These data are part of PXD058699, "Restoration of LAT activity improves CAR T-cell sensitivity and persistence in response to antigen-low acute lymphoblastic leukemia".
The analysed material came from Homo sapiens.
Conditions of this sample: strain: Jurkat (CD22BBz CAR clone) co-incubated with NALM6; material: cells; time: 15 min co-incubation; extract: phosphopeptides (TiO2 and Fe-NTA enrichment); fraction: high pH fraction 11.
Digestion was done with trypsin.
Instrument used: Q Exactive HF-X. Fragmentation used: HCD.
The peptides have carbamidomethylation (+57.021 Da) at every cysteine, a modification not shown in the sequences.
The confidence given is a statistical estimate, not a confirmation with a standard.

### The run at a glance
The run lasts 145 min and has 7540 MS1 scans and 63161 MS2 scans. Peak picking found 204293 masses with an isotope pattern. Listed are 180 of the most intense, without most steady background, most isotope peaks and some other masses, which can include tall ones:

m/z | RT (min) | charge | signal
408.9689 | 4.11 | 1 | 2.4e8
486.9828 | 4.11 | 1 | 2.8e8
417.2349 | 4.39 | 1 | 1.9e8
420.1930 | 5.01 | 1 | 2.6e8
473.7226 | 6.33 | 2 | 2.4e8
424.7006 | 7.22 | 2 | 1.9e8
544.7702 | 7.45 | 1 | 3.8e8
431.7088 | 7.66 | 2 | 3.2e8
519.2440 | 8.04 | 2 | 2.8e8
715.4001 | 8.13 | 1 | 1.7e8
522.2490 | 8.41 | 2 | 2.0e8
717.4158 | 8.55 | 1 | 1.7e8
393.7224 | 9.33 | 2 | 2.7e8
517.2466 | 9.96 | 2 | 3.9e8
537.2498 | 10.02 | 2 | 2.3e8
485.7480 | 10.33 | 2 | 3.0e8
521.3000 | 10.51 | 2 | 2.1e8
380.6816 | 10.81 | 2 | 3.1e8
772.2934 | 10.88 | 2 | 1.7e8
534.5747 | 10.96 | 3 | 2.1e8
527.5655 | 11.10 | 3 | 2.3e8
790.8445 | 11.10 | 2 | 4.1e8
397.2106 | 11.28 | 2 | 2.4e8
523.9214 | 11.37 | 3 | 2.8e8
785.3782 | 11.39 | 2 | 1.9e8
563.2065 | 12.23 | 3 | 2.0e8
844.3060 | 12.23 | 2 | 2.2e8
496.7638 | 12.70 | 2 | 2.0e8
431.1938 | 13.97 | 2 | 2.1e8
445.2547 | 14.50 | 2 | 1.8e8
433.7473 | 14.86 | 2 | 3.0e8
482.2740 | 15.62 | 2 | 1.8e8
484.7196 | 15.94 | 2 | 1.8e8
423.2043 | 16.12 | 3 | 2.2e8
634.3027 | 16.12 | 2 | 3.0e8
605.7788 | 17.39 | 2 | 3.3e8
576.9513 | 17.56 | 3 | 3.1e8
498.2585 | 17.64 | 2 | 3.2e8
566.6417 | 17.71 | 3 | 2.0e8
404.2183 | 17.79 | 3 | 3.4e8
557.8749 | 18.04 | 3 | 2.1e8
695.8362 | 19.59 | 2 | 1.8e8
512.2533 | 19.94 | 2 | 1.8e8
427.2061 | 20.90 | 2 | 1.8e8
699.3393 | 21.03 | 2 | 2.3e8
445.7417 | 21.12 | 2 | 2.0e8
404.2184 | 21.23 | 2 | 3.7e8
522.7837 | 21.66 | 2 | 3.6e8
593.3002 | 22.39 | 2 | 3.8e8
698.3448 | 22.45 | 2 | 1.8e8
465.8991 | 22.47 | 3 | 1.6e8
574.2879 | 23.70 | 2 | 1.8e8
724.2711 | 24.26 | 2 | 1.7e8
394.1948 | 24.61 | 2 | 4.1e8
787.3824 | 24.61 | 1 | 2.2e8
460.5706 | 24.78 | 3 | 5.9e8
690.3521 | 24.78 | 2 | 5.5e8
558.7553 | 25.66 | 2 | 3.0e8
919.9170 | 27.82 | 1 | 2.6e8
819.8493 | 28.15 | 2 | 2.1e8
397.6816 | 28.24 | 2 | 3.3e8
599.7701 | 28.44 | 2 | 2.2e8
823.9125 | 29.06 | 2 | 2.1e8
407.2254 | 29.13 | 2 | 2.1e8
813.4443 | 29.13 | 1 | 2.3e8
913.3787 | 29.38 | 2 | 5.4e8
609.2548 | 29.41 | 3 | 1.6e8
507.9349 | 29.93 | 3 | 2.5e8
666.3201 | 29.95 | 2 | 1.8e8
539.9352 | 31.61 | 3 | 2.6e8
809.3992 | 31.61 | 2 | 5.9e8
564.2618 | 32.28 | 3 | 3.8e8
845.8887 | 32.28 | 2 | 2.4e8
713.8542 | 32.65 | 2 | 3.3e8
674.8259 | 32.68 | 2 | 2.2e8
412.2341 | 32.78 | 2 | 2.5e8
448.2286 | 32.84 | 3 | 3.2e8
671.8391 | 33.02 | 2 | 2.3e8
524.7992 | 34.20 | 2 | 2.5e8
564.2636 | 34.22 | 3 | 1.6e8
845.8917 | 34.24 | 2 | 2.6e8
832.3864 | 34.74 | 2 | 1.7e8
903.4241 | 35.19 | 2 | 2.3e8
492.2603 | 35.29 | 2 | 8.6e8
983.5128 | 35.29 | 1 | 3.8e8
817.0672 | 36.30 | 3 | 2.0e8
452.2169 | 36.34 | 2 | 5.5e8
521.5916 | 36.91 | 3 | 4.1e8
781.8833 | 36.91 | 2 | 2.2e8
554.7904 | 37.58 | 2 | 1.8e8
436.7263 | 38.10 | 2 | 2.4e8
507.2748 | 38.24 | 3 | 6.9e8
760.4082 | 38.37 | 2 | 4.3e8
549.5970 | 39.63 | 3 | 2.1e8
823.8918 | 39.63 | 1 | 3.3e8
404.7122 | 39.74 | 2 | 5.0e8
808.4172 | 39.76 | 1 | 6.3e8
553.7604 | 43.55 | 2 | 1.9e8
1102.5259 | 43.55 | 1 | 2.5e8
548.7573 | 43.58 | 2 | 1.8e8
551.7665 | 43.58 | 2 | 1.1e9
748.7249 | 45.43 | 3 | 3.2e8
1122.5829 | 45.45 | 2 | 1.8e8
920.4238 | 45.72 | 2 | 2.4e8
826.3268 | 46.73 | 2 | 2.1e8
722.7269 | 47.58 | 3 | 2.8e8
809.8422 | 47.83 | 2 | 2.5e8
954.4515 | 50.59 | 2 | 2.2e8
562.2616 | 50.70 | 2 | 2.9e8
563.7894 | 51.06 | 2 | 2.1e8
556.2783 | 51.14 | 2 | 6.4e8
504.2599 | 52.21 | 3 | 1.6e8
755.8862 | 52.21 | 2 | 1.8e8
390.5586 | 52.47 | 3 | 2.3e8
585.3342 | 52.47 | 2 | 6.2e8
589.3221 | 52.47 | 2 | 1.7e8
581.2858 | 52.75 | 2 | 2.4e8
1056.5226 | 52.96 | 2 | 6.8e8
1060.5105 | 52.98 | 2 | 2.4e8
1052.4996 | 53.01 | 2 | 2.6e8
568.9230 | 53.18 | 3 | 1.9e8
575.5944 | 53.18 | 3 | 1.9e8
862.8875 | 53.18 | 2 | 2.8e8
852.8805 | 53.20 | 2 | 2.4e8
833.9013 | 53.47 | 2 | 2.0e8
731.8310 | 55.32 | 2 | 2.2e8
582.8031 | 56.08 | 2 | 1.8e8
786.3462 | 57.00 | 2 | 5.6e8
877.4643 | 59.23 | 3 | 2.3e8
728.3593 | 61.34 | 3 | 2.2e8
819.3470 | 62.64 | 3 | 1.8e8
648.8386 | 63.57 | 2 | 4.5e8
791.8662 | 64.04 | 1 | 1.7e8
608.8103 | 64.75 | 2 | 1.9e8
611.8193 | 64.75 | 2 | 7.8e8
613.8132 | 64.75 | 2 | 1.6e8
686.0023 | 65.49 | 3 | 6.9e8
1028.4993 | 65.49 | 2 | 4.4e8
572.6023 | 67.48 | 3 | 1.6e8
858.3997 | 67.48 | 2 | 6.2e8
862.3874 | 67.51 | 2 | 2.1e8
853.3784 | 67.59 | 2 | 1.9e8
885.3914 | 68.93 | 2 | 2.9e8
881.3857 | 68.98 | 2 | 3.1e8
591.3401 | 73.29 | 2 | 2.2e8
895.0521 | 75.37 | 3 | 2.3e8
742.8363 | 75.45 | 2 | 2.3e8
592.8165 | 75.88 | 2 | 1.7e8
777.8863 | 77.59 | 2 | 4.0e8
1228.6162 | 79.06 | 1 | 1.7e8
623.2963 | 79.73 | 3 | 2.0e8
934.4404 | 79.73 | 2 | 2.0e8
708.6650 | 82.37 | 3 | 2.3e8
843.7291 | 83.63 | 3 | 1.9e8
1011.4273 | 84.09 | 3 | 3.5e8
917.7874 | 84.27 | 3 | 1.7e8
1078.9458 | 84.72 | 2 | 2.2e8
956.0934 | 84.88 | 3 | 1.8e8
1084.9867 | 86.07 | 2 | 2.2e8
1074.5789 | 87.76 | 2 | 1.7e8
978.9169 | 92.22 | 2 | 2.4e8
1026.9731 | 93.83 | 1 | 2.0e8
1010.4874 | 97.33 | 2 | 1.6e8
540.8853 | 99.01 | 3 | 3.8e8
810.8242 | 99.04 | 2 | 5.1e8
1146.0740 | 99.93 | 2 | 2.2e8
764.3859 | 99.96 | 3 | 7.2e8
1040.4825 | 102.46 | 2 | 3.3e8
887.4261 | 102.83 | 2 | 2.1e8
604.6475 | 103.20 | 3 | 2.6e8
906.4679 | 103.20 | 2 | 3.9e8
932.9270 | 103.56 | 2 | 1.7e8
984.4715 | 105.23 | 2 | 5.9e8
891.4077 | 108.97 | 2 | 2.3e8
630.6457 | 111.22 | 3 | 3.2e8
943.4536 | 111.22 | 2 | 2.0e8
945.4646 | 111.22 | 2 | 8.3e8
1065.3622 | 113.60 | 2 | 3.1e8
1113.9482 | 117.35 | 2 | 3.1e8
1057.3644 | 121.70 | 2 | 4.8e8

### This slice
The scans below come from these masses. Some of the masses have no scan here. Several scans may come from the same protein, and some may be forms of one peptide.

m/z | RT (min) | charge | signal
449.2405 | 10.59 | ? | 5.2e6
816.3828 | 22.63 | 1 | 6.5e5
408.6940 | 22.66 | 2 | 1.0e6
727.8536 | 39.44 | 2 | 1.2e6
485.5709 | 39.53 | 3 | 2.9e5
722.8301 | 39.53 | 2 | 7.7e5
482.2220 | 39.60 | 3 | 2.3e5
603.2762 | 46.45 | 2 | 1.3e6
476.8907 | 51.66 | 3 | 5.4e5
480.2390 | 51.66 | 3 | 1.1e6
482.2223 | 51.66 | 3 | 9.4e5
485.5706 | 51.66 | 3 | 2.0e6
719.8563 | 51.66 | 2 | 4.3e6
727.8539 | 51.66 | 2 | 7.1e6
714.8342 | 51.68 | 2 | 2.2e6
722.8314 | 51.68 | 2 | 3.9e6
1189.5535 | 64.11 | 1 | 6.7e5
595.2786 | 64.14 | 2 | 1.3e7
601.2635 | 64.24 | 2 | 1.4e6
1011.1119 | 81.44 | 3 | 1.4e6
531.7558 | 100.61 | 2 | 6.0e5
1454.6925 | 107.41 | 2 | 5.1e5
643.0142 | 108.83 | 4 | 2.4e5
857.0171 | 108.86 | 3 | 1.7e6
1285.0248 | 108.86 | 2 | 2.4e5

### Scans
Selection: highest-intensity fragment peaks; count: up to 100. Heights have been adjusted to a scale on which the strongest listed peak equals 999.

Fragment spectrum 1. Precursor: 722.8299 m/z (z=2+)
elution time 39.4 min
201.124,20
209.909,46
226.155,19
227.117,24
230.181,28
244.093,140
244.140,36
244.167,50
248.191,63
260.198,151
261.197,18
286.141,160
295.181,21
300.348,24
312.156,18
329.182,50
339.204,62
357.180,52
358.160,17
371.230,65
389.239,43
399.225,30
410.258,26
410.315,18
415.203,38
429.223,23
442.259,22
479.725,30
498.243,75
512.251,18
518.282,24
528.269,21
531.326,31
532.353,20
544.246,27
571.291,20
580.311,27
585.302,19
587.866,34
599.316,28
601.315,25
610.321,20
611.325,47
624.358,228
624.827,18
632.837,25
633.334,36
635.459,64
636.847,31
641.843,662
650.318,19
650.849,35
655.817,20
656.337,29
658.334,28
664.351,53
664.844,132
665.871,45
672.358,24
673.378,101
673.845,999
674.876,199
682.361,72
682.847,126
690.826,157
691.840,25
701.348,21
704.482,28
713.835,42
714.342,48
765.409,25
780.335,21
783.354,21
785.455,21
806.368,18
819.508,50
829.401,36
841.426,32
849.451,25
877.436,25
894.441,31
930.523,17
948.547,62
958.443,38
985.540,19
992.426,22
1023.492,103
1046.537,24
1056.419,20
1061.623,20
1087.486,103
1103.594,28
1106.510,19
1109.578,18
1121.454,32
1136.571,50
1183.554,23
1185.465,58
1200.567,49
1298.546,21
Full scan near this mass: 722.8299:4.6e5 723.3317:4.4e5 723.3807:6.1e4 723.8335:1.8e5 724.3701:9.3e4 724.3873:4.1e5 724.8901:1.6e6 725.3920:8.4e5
Likeliest peptide: SRQGS(ph)LAM(ox)EELK (0.98)
Fragment ions: y2 = 260.198 | y3 = 389.239 | y4 = 518.282 | y7 = 849.451 | b2 = 244.140 | b4 = 429.223 | b7 = 780.335 | b9 = 1056.419 | b10 = 1185.465 | b11 = 1298.546 | y3-H2O = 371.230 | y5-CH4SO = 601.315 | y6-CH4SO = 672.358 | b2-NH3 = 227.117 | b5-H3PO4 = 498.243 | b6-H3PO4 = 611.325 | b7-H3PO4 = 682.361 | b8-H3PO4 = 829.401 | b8-H3PO4(2+) = 415.203 | b9-H3PO4 = 958.443 | b9-CH4SO = 992.426 | b9-H3PO4(2+) = 479.725 | b10-H3PO4 = 1087.486 | b10-H3PO4(2+) = 544.246 | b11-H3PO4 = 1200.567 | prec-H3PO4(2+) = 673.845 | prec-CH4SO(2+) = 690.826 | prec-H2O(2+) = 713.835 | prec-H2O(2+)+i = 714.342

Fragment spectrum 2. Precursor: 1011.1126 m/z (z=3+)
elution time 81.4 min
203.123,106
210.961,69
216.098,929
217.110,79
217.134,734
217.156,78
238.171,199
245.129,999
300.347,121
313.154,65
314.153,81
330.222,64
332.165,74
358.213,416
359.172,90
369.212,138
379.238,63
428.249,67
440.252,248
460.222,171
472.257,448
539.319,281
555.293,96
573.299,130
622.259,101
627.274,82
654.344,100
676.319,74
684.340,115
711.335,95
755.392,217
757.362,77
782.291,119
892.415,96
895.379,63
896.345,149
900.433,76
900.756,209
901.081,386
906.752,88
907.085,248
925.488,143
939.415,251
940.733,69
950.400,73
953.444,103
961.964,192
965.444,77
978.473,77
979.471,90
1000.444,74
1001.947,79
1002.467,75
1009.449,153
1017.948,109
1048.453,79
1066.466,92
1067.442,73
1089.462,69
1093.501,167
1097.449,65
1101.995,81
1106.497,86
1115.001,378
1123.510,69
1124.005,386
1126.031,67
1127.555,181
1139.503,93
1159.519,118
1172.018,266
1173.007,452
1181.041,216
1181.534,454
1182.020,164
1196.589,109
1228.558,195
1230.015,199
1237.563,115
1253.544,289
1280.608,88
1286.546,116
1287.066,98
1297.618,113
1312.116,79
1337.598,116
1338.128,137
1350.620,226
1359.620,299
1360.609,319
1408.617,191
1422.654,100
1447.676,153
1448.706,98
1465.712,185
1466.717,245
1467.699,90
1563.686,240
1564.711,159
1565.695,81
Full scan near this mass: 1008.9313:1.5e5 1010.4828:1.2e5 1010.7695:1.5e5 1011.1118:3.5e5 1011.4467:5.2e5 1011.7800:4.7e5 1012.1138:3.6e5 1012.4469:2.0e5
Likeliest peptide: SQPFINPDSQGHCPATS(ph)DSGITDVAMSK(+4) (0.85); or SQPFINPDSQGHCPAT(ph)SDSGITDVAMSK(+4) (0.10)
Too few site-determining ions to place the modification firmly.
Fragment ions for the first candidate: y2 = 238.171 | y3 = 369.212 | y4 = 440.252 | y5 = 539.319 | y6 = 654.344 | y7 = 755.392 | y9 = 925.488 | y11 = 1127.555 | y15 = 1563.686 | y22(2+) = 1173.007 | y23(2+) = 1230.015 | y24(2+) = 1286.546 | y26(2+) = 1408.617 | y26(3+) = 939.415 | b2 = 216.098 | b3 = 313.154 | b4 = 460.222 | b5 = 573.299 | b14 = 1565.695 | y12-H3PO4 = 1196.589 | y13-H3PO4 = 1297.618 | y15-H3PO4 = 1465.712 | y18-H2O(2+) = 950.400 | y20-H3PO4(2+) = 1017.948 | y22-H3PO4(2+) = 1124.005 | y23-H3PO4(2+) = 1181.041 | y24-H3PO4(2+) = 1237.563 | y26-H3PO4(2+) = 1359.620 | b5-H2O = 555.293 | PFI internal = 358.213 | PFIN internal = 472.257 | PDSQGH internal = 622.259 | PFINPD internal = 684.340 | y23-H3PO4(2+)+i = 1181.534 | y15-H3PO4+i = 1466.717

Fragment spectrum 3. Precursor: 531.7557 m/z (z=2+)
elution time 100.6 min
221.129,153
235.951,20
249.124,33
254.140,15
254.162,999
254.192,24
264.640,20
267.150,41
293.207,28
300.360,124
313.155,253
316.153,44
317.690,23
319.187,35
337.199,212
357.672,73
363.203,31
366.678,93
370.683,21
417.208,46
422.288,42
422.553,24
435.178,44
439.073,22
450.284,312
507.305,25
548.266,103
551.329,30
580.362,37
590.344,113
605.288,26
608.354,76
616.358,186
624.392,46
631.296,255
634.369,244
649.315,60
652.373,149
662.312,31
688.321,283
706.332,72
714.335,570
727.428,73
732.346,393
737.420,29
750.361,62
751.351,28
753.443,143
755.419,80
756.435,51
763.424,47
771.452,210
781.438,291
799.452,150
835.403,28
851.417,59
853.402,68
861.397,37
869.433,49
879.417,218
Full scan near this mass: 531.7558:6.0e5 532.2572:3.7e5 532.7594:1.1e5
Likeliest peptide: RPT(ph)LTTFF (0.99)
Fragment ions: y2 = 313.155 | b2 = 254.162 | b3 = 435.178 | b4 = 548.266 | b5 = 649.315 | b6 = 750.361 | b3-H3PO4 = 337.199 | b4-H3PO4 = 450.284 | b5-H3PO4 = 551.329 | b5-H2O = 631.296 | b5-H2O(2+) = 316.153 | b6-H3PO4 = 652.373 | b6-H2O = 732.346 | b6-H2O(2+) = 366.678 | b7-H3PO4 = 799.452 | b7-H2O = 879.417 | TF-CO internal = 221.129 | TF internal = 249.124

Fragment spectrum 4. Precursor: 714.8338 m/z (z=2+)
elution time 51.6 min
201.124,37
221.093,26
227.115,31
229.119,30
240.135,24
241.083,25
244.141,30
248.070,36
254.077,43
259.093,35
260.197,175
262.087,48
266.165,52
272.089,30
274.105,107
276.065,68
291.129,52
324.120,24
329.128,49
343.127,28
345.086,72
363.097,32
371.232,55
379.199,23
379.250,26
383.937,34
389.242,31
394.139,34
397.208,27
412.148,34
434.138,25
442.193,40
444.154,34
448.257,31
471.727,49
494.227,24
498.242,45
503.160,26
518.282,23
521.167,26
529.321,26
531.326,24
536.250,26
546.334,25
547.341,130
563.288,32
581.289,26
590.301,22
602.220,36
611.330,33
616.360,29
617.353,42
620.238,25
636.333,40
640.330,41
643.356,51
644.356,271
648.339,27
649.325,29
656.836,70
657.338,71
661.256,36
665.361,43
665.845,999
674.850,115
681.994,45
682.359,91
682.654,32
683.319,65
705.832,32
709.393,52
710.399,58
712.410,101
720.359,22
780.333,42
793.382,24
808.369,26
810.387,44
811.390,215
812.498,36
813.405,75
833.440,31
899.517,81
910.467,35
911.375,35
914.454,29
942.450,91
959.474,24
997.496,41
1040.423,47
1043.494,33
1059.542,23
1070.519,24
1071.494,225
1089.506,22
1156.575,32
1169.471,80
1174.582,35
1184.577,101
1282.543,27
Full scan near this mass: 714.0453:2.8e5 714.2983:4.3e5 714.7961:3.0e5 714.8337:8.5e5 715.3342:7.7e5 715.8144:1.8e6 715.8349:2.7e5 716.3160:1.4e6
Relative to scan 1, this peptide measures about 15.99 Da lighter. Recurring here: scan 1's b2, b7, y2, y3 and y4. Moved by the same mass: that scan's b9 to 1040.423, b10 to 1169.471, b11 to 1282.543, y7 to 833.440.
Likeliest peptide: SRQGS(ph)LAMEELK (0.95)
Fragment ions: y2 = 260.197 | y3 = 389.242 | y4 = 518.282 | y5 = 649.325 | y6 = 720.359 | y7 = 833.440 | b2 = 244.141 | b7 = 780.333 | b8 = 911.375 | b9 = 1040.423 | b10 = 1169.471 | b11 = 1282.543 | y3-H2O = 371.232 | y9-H3PO4 = 959.474 | b2-NH3 = 227.115 | b5-H3PO4 = 498.242 | b6-H3PO4 = 611.330 | b7-H3PO4 = 682.359 | b8-H3PO4 = 813.405 | b9-H3PO4 = 942.450 | b9-H3PO4(2+) = 471.727 | b10-H3PO4 = 1071.494 | b10-H3PO4(2+) = 536.250 | b11-H3PO4 = 1184.577 | prec-H3PO4(2+) = 665.845 | prec-H2O(2+) = 705.832 | EE-H2O internal = 241.083 | EE internal = 259.093

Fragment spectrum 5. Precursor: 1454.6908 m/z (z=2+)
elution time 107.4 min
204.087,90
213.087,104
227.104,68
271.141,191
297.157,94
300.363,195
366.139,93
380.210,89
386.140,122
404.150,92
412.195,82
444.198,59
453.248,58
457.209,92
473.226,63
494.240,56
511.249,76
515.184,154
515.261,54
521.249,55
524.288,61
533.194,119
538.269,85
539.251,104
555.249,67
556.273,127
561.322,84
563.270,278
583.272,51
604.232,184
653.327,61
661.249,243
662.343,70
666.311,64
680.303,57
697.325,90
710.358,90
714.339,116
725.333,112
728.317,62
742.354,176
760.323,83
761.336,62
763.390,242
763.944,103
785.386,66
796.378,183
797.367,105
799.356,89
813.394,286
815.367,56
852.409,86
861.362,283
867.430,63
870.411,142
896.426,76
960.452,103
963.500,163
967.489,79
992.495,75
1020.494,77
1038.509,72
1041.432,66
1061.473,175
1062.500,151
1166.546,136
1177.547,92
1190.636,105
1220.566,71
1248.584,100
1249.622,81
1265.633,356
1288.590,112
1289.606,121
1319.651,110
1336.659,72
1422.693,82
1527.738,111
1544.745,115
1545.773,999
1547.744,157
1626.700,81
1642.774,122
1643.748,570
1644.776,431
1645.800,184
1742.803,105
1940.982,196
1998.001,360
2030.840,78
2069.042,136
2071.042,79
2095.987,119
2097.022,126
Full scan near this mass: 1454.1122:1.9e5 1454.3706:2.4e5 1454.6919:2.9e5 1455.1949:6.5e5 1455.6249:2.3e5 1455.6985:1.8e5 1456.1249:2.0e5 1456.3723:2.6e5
Likeliest peptide: NGVVDAWAGPAQVPEEGAVTVTVGGS(ph)GGDK(+4) (0.99)
Fragment ions: y4 = 380.210 | y6 = 604.232 | y7 = 661.249 | y8 = 760.323 | y9 = 861.362 | y10 = 960.452 | y11 = 1061.473 | y14 = 1288.590 | y17 = 1643.748 | y18 = 1742.803 | y22 = 2095.987 | b3 = 271.141 | b6 = 556.273 | b7 = 742.354 | b8 = 813.394 | b9 = 870.411 | b11 = 1038.509 | b12 = 1166.546 | b13 = 1265.633 | y7-H3PO4 = 563.270 | y8-H3PO4 = 662.343 | y9-H3PO4 = 763.390 | y11-H3PO4 = 963.500 | y14-H3PO4 = 1190.636 | y15-H3PO4 = 1319.651 | y17-H3PO4 = 1545.773 | y17-NH3 = 1626.700 | y21-H3PO4 = 1940.982 | y22-H3PO4 = 1998.001 | y23-H3PO4 = 2069.042 | b6-H2O = 538.269 | b6-NH3 = 539.251 | b7-NH3 = 725.333 | b8-NH3 = 796.378 | b9-H2O = 852.409 | b11-H2O = 1020.494 | b13-NH3 = 1248.584 | PE internal = 227.104 | PAQ internal = 297.157 | WAGP internal = 412.195 | PEEGAV internal = 583.272

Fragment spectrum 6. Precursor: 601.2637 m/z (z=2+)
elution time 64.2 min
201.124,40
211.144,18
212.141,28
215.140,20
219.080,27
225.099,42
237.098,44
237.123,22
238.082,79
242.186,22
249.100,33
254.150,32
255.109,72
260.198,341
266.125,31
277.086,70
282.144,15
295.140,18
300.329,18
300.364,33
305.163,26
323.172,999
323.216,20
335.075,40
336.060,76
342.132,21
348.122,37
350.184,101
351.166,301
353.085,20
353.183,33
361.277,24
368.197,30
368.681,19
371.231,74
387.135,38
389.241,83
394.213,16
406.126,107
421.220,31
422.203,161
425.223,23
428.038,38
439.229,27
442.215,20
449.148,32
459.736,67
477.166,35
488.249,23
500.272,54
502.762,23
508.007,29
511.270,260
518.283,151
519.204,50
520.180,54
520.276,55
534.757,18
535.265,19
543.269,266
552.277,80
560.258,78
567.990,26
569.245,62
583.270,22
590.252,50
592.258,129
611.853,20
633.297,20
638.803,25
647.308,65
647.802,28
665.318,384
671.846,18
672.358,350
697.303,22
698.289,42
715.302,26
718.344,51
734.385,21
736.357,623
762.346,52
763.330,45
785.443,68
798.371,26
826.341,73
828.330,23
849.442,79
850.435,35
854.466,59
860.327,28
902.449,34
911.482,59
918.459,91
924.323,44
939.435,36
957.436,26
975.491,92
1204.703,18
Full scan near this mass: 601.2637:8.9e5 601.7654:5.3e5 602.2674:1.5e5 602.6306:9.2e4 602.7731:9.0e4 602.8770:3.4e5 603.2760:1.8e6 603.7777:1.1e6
Compared with scan 1, this peptide measures about 243.13 Da lighter. The peaks in common include that scan's y2, y3, y4 and y7.
Likeliest peptide: QGS(ph)LAM(ox)EELK (0.99)
Fragment ions: y2 = 260.198 | y3 = 389.241 | y4 = 518.283 | y5 = 665.318 | y6 = 736.357 | y6(2+) = 368.681 | y7 = 849.442 | y7(2+) = 425.223 | b3 = 353.085 | y2-H2O = 242.186 | y3-H2O = 371.231 | y4-H2O = 500.272 | y5-H2O = 647.308 | y6-CH4SO = 672.358 | y6-H2O = 718.344 | y7-CH4SO = 785.443 | y8-H3PO4 = 918.459 | y8-H3PO4(2+) = 459.736 | y9-H3PO4 = 975.491 | y9-H3PO4(2+) = 488.249 | b3-H3PO4 = 255.109 | b3-H2O = 335.075 | b3-NH3 = 336.060 | b4-H3PO4 = 368.197 | b4-NH3 = 449.148 | b5-H3PO4 = 439.229 | b5-NH3 = 520.180 | b8-H2O = 924.323 | b9-H3PO4 = 957.436 | prec-H3PO4(2+) = 552.277 | prec-H2O(2+) = 592.258 | AM(ox)E internal = 348.122 | M(ox)EE internal = 406.126 | AM(ox)EE internal = 477.166

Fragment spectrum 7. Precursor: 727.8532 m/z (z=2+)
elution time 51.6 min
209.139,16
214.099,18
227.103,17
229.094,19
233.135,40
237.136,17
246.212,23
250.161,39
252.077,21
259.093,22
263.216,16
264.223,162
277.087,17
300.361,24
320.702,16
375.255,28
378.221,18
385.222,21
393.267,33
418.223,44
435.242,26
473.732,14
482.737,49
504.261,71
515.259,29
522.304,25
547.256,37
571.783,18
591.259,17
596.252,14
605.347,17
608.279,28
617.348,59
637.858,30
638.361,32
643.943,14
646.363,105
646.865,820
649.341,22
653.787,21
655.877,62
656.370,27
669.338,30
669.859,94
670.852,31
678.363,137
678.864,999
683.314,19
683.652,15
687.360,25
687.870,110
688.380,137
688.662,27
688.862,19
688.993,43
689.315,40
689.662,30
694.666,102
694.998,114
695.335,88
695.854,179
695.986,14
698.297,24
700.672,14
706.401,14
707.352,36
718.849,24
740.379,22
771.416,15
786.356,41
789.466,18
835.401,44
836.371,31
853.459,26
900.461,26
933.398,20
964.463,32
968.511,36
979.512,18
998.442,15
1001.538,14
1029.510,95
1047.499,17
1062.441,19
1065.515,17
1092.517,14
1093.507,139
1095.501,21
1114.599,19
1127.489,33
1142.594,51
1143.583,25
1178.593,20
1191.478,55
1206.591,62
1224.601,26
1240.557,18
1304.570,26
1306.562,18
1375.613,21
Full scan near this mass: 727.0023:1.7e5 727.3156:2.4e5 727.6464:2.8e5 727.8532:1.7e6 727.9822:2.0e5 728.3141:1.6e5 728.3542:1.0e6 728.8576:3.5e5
Likeliest peptide: SR(+6)QGS(ph)LAM(ox)EELK(+4) (0.99)
Fragment ions: y2 = 264.223 | y3 = 393.267 | y4 = 522.304 | y5 = 669.338 | y6 = 740.379 | y7 = 853.459 | b2 = 250.161 | b3 = 378.221 | b4 = 435.242 | b7 = 786.356 | b8 = 933.398 | b9 = 1062.441 | b10 = 1191.478 | b10(2+) = 596.252 | b11 = 1304.570 | y2-H2O = 246.212 | y3-H2O = 375.255 | y5-CH4SO = 605.347 | y7-CH4SO = 789.466 | y9-H3PO4 = 979.512 | b2-NH3 = 233.135 | b5-H3PO4 = 504.261 | b6-H3PO4 = 617.348 | b6-NH3 = 698.297 | b7-H3PO4 = 688.380 | b9-H3PO4 = 964.463 | b9-CH4SO = 998.442 | b9-H3PO4(2+) = 482.737 | b10-H3PO4 = 1093.507 | b10-CH4SO = 1127.489 | b10-H3PO4(2+) = 547.256 | b11-H3PO4 = 1206.591 | prec-H3PO4(2+) = 678.864 | prec-CH4SO(2+) = 695.854 | prec-H2O(2+) = 718.849 | EE internal = 259.093 | M(ox)E internal = 277.087

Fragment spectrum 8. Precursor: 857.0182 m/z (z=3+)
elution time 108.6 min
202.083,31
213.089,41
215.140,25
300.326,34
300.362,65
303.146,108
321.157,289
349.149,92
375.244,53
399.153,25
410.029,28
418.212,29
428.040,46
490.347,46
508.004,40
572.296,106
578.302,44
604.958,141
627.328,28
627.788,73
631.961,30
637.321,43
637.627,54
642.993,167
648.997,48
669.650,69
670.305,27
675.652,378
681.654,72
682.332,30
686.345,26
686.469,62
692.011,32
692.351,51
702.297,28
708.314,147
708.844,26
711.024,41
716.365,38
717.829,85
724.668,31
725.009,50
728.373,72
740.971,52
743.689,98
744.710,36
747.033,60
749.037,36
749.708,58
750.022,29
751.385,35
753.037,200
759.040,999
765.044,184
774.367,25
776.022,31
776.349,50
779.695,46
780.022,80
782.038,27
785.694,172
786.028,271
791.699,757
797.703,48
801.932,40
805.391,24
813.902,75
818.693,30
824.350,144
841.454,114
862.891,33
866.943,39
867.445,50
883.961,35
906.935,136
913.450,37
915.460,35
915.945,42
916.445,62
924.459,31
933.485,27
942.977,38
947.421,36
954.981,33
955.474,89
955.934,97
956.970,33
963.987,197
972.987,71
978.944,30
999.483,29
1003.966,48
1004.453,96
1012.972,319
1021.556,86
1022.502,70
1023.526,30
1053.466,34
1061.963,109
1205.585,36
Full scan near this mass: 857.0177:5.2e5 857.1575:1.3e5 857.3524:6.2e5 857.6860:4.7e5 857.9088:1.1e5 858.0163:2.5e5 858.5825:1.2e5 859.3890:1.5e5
Likeliest peptide: GSGFPDGEGS(ph)S(ph)RRPT(ph)LTTFFGR (0.85)
Fragment ions: y5 = 627.328 | y6 = 728.373 | y7 = 841.454 | y11(2+) = 716.365 | b3 = 202.083 | b4 = 349.149 | y8-H2O = 1004.453 | y9-H3PO4 = 1021.556 | y14-H3PO4(2+) = 862.891 | y16-H3PO4(2+) = 955.934 | y18-H3PO4(2+) = 1061.963 | a4 = 321.157 | prec-H3PO4(3+) = 824.350

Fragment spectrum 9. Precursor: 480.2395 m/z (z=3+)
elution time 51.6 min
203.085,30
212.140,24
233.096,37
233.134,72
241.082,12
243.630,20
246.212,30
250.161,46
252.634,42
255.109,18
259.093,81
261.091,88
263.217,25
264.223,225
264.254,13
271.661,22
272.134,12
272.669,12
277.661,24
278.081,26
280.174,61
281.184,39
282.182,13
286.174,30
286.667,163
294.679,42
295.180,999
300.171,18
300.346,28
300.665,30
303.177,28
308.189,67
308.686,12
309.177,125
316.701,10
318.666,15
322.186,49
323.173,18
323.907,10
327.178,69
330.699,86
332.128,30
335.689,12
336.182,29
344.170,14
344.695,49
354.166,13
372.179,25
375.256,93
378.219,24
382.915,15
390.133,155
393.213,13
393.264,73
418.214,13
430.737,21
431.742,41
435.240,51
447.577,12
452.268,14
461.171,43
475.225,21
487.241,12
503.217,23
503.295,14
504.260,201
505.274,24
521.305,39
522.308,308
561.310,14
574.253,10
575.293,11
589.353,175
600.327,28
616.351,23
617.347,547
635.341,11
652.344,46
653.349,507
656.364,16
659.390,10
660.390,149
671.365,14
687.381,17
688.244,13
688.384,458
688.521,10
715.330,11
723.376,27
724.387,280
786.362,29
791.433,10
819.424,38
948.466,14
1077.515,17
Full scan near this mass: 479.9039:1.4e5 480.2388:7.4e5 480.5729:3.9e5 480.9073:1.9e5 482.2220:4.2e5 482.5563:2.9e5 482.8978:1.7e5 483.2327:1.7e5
Relative to scan 7, this peptide measures about 16.00 Da lighter. Recurring here: that scan's b2, b3, b4, b7, y2, y3 and y4. Moved by the same mass: scan 7's y5 to 653.349, y6 to 724.387.
Likeliest peptide: SR(+6)QGS(ph)LAMEELK(+4) (0.99)
Fragment ions: y2 = 264.223 | y3 = 393.264 | y4 = 522.308 | y5 = 653.349 | y5(2+) = 327.178 | y6 = 724.387 | b2 = 250.161 | b3 = 378.219 | b4 = 435.240 | b6 = 715.330 | b7 = 786.362 | y2-H2O = 246.212 | y3-H2O = 375.256 | y5-H2O = 635.341 | y5-NH3(2+) = 318.666 | b2-NH3 = 233.134 | b4-NH3 = 418.214 | b5-H3PO4 = 504.260 | b5-H3PO4(2+) = 252.634 | b6-H3PO4 = 617.347 | b6-H3PO4(2+) = 309.177 | b7-H3PO4 = 688.384 | b7-H3PO4(2+) = 344.695 | b8-H3PO4 = 819.424 | b9-H3PO4 = 948.466 | b10-H3PO4 = 1077.515 | prec-H3PO4(3+) = 447.577 | AM internal = 203.085 | ME-CO internal = 233.096 | EE-H2O internal = 241.082 | EE internal = 259.093 | ME internal = 261.091 | AME internal = 332.128 | EEL-H2O internal = 354.166 | EEL internal = 372.179 | MEE internal = 390.133 | AMEE internal = 461.171 | MEEL internal = 503.217

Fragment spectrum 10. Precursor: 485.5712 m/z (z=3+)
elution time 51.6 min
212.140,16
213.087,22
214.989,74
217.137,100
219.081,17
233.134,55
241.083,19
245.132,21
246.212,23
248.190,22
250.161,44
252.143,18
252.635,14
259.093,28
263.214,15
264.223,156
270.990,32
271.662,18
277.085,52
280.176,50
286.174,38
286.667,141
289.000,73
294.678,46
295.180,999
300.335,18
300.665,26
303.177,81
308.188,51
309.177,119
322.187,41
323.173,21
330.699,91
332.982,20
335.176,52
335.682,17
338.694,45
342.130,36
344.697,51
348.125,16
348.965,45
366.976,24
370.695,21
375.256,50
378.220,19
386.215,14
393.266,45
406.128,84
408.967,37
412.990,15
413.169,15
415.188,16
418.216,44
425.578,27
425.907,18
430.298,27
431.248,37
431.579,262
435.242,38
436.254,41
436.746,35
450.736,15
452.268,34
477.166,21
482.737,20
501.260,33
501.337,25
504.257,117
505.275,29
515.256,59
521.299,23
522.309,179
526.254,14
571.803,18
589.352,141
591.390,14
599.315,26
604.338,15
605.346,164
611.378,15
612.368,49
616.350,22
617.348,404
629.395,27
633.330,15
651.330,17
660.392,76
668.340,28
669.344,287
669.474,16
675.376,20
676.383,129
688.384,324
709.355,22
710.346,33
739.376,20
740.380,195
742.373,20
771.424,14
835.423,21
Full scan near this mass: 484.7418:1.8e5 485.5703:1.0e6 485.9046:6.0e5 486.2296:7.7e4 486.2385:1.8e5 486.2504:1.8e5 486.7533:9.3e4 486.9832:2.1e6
The same neutral mass as scan 7, at another charge and at about the same time. The peaks in common include scan 7's b2, b3, b4, y2, y3, y4, y5 and y6.
Likeliest peptide: SR(+6)QGS(ph)LAM(ox)EELK(+4) (0.99)
Fragment ions: y2 = 264.223 | y3 = 393.266 | y4 = 522.309 | y5 = 669.344 | y5(2+) = 335.176 | y6 = 740.380 | y6(2+) = 370.695 | b2 = 250.161 | b3 = 378.220 | b4 = 435.242 | y2-H2O = 246.212 | y3-H2O = 375.256 | y5-CH4SO = 605.346 | y5-H2O = 651.330 | y5-CH4SO(2+) = 303.177 | y6-CH4SO = 676.383 | y6-CH4SO(2+) = 338.694 | b2-NH3 = 233.134 | b4-NH3 = 418.216 | b5-H3PO4(2+) = 252.635 | b6-H3PO4 = 617.348 | b6-H3PO4(2+) = 309.177 | b7-H3PO4 = 688.384 | b7-H3PO4(2+) = 344.697 | b8-H3PO4 = 835.423 | b9-H3PO4(2+) = 482.737 | AM(ox)E internal = 348.125 | M(ox)EE internal = 406.128 | AM(ox)EE internal = 477.166

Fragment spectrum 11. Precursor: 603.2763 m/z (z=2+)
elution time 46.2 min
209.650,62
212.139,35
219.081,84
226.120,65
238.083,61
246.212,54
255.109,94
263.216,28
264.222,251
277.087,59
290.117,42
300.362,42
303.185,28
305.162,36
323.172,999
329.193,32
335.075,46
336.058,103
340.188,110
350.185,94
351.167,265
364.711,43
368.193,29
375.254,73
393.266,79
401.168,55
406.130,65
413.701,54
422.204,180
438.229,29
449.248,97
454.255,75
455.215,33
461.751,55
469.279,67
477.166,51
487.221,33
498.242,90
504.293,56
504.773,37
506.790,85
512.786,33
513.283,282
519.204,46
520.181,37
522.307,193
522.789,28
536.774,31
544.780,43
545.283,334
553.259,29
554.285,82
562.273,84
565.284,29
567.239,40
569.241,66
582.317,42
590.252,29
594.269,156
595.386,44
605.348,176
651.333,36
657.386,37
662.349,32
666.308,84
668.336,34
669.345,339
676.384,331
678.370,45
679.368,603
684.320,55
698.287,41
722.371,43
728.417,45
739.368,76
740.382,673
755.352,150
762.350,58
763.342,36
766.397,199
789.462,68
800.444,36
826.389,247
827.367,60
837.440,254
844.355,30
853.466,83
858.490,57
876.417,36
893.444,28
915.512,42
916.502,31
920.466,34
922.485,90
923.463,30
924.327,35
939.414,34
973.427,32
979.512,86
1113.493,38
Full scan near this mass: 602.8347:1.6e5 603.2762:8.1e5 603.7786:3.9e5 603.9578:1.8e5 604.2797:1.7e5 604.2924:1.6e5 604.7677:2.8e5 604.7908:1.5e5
Relative to scan 6, this peptide measures about 4.03 Da heavier. Moved by the same mass: scan 6's y2 to 264.222, y3 to 393.266, y4 to 522.307, y5 to 669.345, y6 to 740.382.
Likeliest peptide: QGS(ph)LAM(ox)EELK(+4) (0.99)
Fragment ions: y2 = 264.222 | y3 = 393.266 | y4 = 522.307 | y5 = 669.345 | y6 = 740.382 | y7 = 853.466 | y2-H2O = 246.212 | y3-H2O = 375.254 | y4-H2O = 504.293 | y5-CH4SO = 605.348 | y5-H2O = 651.333 | y6-CH4SO = 676.384 | y6-H2O = 722.371 | y8-H3PO4 = 922.485 | y8-H3PO4(2+) = 461.751 | y9-H3PO4 = 979.512 | b3-H3PO4 = 255.109 | b3-H2O = 335.075 | b3-NH3 = 336.058 | b4-H3PO4 = 368.193 | b5-NH3 = 520.181 | b8-H3PO4 = 844.355 | b8-H2O = 924.327 | prec-H3PO4(2+) = 554.285 | prec-H2O(2+) = 594.269 | M(ox)EE internal = 406.130 | AM(ox)EE internal = 477.166

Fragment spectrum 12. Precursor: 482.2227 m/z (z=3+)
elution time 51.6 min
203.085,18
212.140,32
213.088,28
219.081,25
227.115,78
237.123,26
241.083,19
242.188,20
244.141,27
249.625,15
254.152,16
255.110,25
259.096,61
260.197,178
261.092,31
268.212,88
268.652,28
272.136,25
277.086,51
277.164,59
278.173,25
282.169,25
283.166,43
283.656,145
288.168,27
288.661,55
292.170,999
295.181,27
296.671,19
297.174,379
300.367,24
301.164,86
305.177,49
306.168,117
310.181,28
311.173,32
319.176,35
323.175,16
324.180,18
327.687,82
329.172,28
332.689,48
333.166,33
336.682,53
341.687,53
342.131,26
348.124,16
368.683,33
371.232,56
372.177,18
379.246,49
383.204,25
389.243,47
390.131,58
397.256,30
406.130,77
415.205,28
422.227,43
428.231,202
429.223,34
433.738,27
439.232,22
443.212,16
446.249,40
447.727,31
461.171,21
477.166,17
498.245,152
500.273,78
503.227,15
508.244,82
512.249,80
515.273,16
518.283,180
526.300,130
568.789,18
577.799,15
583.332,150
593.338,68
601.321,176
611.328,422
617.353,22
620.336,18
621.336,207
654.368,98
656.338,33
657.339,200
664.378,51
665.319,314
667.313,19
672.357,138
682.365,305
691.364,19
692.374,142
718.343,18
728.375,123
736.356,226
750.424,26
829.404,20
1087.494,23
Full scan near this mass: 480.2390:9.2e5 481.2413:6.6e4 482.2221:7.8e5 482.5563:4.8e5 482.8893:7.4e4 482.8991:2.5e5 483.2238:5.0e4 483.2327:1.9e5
The same neutral mass as scan 1, at another charge, but 12 min later. Recurring here: that scan's b2, b4, y2, y3 and y4.
Likeliest peptide: SRQGS(ph)LAM(ox)EELK (0.99)
Fragment ions: y2 = 260.197 | y3 = 389.243 | y4 = 518.283 | y5 = 665.319 | y5(2+) = 333.166 | y6 = 736.356 | y6(2+) = 368.683 | b2 = 244.141 | b4 = 429.223 | y2-H2O = 242.188 | y3-H2O = 371.232 | y4-H2O = 500.273 | y5-CH4SO = 601.321 | y5-CH4SO(2+) = 301.164 | y6-CH4SO = 672.357 | y6-H2O = 718.343 | y6-CH4SO(2+) = 336.682 | b2-NH3 = 227.115 | b5-H3PO4 = 498.245 | b5-H3PO4(2+) = 249.625 | b6-H3PO4 = 611.328 | b6-H3PO4(2+) = 306.168 | b7-H3PO4 = 682.365 | b7-H3PO4(2+) = 341.687 | b8-H3PO4 = 829.404 | b8-H3PO4(2+) = 415.205 | b10-H3PO4 = 1087.494 | AM(ox)E internal = 348.124 | EEL internal = 372.177 | M(ox)EE internal = 406.130 | AM(ox)EE internal = 477.166

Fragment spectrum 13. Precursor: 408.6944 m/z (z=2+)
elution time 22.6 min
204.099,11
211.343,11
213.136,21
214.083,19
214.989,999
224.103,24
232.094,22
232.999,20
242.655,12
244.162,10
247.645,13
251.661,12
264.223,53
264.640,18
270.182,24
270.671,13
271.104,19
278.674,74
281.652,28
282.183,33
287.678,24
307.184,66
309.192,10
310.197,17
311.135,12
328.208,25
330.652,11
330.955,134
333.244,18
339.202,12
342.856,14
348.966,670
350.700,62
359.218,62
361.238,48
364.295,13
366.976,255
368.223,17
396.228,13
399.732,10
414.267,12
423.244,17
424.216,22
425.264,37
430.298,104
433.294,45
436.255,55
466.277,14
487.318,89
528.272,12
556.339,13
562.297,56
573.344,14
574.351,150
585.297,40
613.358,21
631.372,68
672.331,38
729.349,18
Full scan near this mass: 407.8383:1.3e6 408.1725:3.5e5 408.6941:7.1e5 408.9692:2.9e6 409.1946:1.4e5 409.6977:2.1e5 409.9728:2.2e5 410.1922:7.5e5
Likeliest peptide: SGSGPS(ph)LK(+4) (0.99)
Fragment ions: y2 = 264.223 | y4 = 528.272 | y4(2+) = 264.640 | y5 = 585.297 | y6 = 672.331 | y7 = 729.349 | b3 = 232.094 | y3-H3PO4 = 333.244 | y4-H3PO4 = 430.298 | y5-H3PO4 = 487.318 | y5-H3PO4(2+) = 244.162 | y6-H3PO4 = 574.351 | y6-H3PO4(2+) = 287.678 | y7-H3PO4 = 631.372 | b3-H2O = 214.083 | b4-H2O = 271.104 | a3 = 204.099

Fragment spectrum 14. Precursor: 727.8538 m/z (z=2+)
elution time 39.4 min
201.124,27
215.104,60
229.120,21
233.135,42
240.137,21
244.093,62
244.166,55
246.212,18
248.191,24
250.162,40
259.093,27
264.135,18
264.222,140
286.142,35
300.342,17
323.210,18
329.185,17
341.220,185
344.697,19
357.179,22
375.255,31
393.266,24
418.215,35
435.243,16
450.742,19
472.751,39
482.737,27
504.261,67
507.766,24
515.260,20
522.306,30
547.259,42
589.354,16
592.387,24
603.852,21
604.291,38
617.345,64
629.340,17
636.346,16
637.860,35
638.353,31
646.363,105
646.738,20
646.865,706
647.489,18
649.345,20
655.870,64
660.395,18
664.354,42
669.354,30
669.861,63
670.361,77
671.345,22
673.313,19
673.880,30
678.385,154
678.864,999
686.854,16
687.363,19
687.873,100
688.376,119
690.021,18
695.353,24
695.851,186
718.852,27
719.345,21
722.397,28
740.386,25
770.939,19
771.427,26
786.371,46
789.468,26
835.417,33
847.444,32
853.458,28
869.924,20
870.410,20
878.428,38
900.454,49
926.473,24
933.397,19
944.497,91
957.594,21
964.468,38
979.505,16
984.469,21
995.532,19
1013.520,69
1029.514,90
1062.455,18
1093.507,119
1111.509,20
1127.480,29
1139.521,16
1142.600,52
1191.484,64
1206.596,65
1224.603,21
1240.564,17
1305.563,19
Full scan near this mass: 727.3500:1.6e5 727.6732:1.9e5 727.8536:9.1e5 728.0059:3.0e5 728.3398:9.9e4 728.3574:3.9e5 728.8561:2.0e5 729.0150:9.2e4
Same precursor as scan 7, but 12 min earlier. The peaks in common include that scan's b9, b10, y2, y3, y4, y5, y6 and y7.
Likeliest peptide: SR(+6)QGS(ph)LAM(ox)EELK(+4) (0.99)
Fragment ions: y2 = 264.222 | y3 = 393.266 | y4 = 522.306 | y5 = 669.354 | y6 = 740.386 | y7 = 853.458 | b2 = 250.162 | b4 = 435.243 | b7 = 786.371 | b8 = 933.397 | b9 = 1062.455 | b10 = 1191.484 | y2-H2O = 246.212 | y3-H2O = 375.255 | y7-CH4SO = 789.468 | y9-H3PO4 = 979.505 | b2-NH3 = 233.135 | b4-NH3 = 418.215 | b5-H3PO4 = 504.261 | b6-H3PO4 = 617.345 | b7-H3PO4 = 688.376 | b7-H3PO4(2+) = 344.697 | b8-H3PO4 = 835.417 | b9-H3PO4 = 964.468 | b9-H3PO4(2+) = 482.737 | b10-H3PO4 = 1093.507 | b10-CH4SO = 1127.480 | b10-H3PO4(2+) = 547.259 | b11-H3PO4 = 1206.596 | b11-CH4SO = 1240.564 | prec-H3PO4(2+) = 678.864 | prec-CH4SO(2+) = 695.851 | prec-H2O(2+) = 718.852 | prec-NH3(2+) = 719.345

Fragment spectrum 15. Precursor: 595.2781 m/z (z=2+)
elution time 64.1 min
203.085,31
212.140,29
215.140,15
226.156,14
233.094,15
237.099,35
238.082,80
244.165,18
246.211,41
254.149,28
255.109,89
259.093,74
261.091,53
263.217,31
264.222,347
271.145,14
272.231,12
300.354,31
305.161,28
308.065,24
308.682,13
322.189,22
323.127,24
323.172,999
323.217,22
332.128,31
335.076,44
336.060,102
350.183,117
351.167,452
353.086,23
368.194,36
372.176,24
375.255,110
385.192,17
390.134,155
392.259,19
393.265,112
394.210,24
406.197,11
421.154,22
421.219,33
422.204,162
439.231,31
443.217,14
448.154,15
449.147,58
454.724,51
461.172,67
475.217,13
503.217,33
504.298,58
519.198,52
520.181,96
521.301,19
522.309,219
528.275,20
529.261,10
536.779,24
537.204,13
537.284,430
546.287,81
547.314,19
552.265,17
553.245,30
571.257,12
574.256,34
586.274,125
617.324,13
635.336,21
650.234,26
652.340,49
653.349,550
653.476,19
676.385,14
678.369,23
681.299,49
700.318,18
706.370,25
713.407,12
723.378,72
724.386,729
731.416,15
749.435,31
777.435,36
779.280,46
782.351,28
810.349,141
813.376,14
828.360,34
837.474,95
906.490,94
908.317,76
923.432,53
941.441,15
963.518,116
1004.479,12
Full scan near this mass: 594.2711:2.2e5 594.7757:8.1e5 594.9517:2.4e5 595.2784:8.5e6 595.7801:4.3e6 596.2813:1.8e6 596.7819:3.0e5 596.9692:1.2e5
Against scan 11, the neutral mass is about 16.00 Da lighter. Shared peaks include scan 11's y2, y3 and y4. Moved by the same mass: that scan's y5 to 653.349, y6 to 724.386, y7 to 837.474.
Likeliest peptide: QGS(ph)LAMEELK(+4) (0.99)
Fragment ions: y2 = 264.222 | y3 = 393.265 | y4 = 522.309 | y5 = 653.349 | y6 = 724.386 | y7 = 837.474 | y8 = 1004.479 | b3 = 353.086 | b5 = 537.204 | y2-H2O = 246.211 | y3-H2O = 375.255 | y4-H2O = 504.298 | y5-H2O = 635.336 | y6-H2O = 706.370 | y8-H3PO4 = 906.490 | y9-H3PO4 = 963.518 | b3-H3PO4 = 255.109 | b3-H2O = 335.076 | b3-NH3 = 336.060 | b4-H3PO4 = 368.194 | b4-NH3 = 449.147 | b5-H3PO4 = 439.231 | b5-H2O = 519.198 | b5-NH3 = 520.181 | b6-H2O = 650.234 | b7-H2O = 779.280 | b8-H3PO4 = 828.360 | b8-H2O = 908.317 | b9-H3PO4 = 941.441 | prec-H3PO4(2+) = 546.287 | prec-H2O(2+) = 586.274 | AM internal = 203.085 | ME-CO internal = 233.094 | EE internal = 259.093 | ME internal = 261.091 | AME internal = 332.128 | EEL internal = 372.176 | MEE internal = 390.134 | AMEE internal = 461.172 | MEEL internal = 503.217

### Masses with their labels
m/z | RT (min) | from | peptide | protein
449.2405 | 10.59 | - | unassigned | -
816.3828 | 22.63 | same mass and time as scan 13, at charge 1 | SGSGPS(ph)LK(+4) | SPN
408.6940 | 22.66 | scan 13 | SGSGPS(ph)LK(+4) | SPN
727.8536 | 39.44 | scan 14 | SR(+6)QGS(ph)LAM(ox)EELK(+4) | SPN
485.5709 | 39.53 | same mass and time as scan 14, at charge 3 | SR(+6)QGS(ph)LAM(ox)EELK(+4) | SPN
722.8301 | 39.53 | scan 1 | SRQGS(ph)LAM(ox)EELK | SPN
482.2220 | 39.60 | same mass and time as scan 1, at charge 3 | SRQGS(ph)LAM(ox)EELK | SPN
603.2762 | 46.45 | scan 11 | QGS(ph)LAM(ox)EELK(+4) | SPN
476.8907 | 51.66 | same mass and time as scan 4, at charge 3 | SRQGS(ph)LAMEELK | SPN
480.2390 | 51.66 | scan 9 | SR(+6)QGS(ph)LAMEELK(+4) | SPN
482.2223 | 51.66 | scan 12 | SRQGS(ph)LAM(ox)EELK | SPN
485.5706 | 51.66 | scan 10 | SR(+6)QGS(ph)LAM(ox)EELK(+4) | SPN
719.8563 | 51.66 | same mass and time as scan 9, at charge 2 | SR(+6)QGS(ph)LAMEELK(+4) | SPN
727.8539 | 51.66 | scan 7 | SR(+6)QGS(ph)LAM(ox)EELK(+4) | SPN
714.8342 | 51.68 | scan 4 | SRQGS(ph)LAMEELK | SPN
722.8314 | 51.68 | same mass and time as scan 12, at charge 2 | SRQGS(ph)LAM(ox)EELK | SPN
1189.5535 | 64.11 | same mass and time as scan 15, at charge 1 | QGS(ph)LAMEELK(+4) | SPN
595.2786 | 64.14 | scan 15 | QGS(ph)LAMEELK(+4) | SPN
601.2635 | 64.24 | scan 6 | QGS(ph)LAM(ox)EELK | SPN
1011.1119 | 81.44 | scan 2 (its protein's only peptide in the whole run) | SQPFINPDSQGHCPATS(ph)DSGITDVAMSK(+4) (site uncertain) | SHPRH (rests on one peptide)
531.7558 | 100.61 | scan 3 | RPT(ph)LTTFF | SPN
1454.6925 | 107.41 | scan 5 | NGVVDAWAGPAQVPEEGAVTVTVGGS(ph)GGDK(+4) | SPN
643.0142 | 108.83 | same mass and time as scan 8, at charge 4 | GSGFPDGEGS(ph)S(ph)RRPT(ph)LTTFFGR | SPN
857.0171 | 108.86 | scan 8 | GSGFPDGEGS(ph)S(ph)RRPT(ph)LTTFFGR | SPN
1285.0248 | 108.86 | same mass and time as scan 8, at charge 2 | GSGFPDGEGS(ph)S(ph)RRPT(ph)LTTFFGR | SPN

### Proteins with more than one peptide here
- Scans 1, 3, 4, 5, 6, 7, 8, 9, 10, 11, 12, 13, 14 and 15: 6 peptides of Leukosialin (SPN, P16150). These scans cover residues 297-348 and 351-370 of its 400 residues.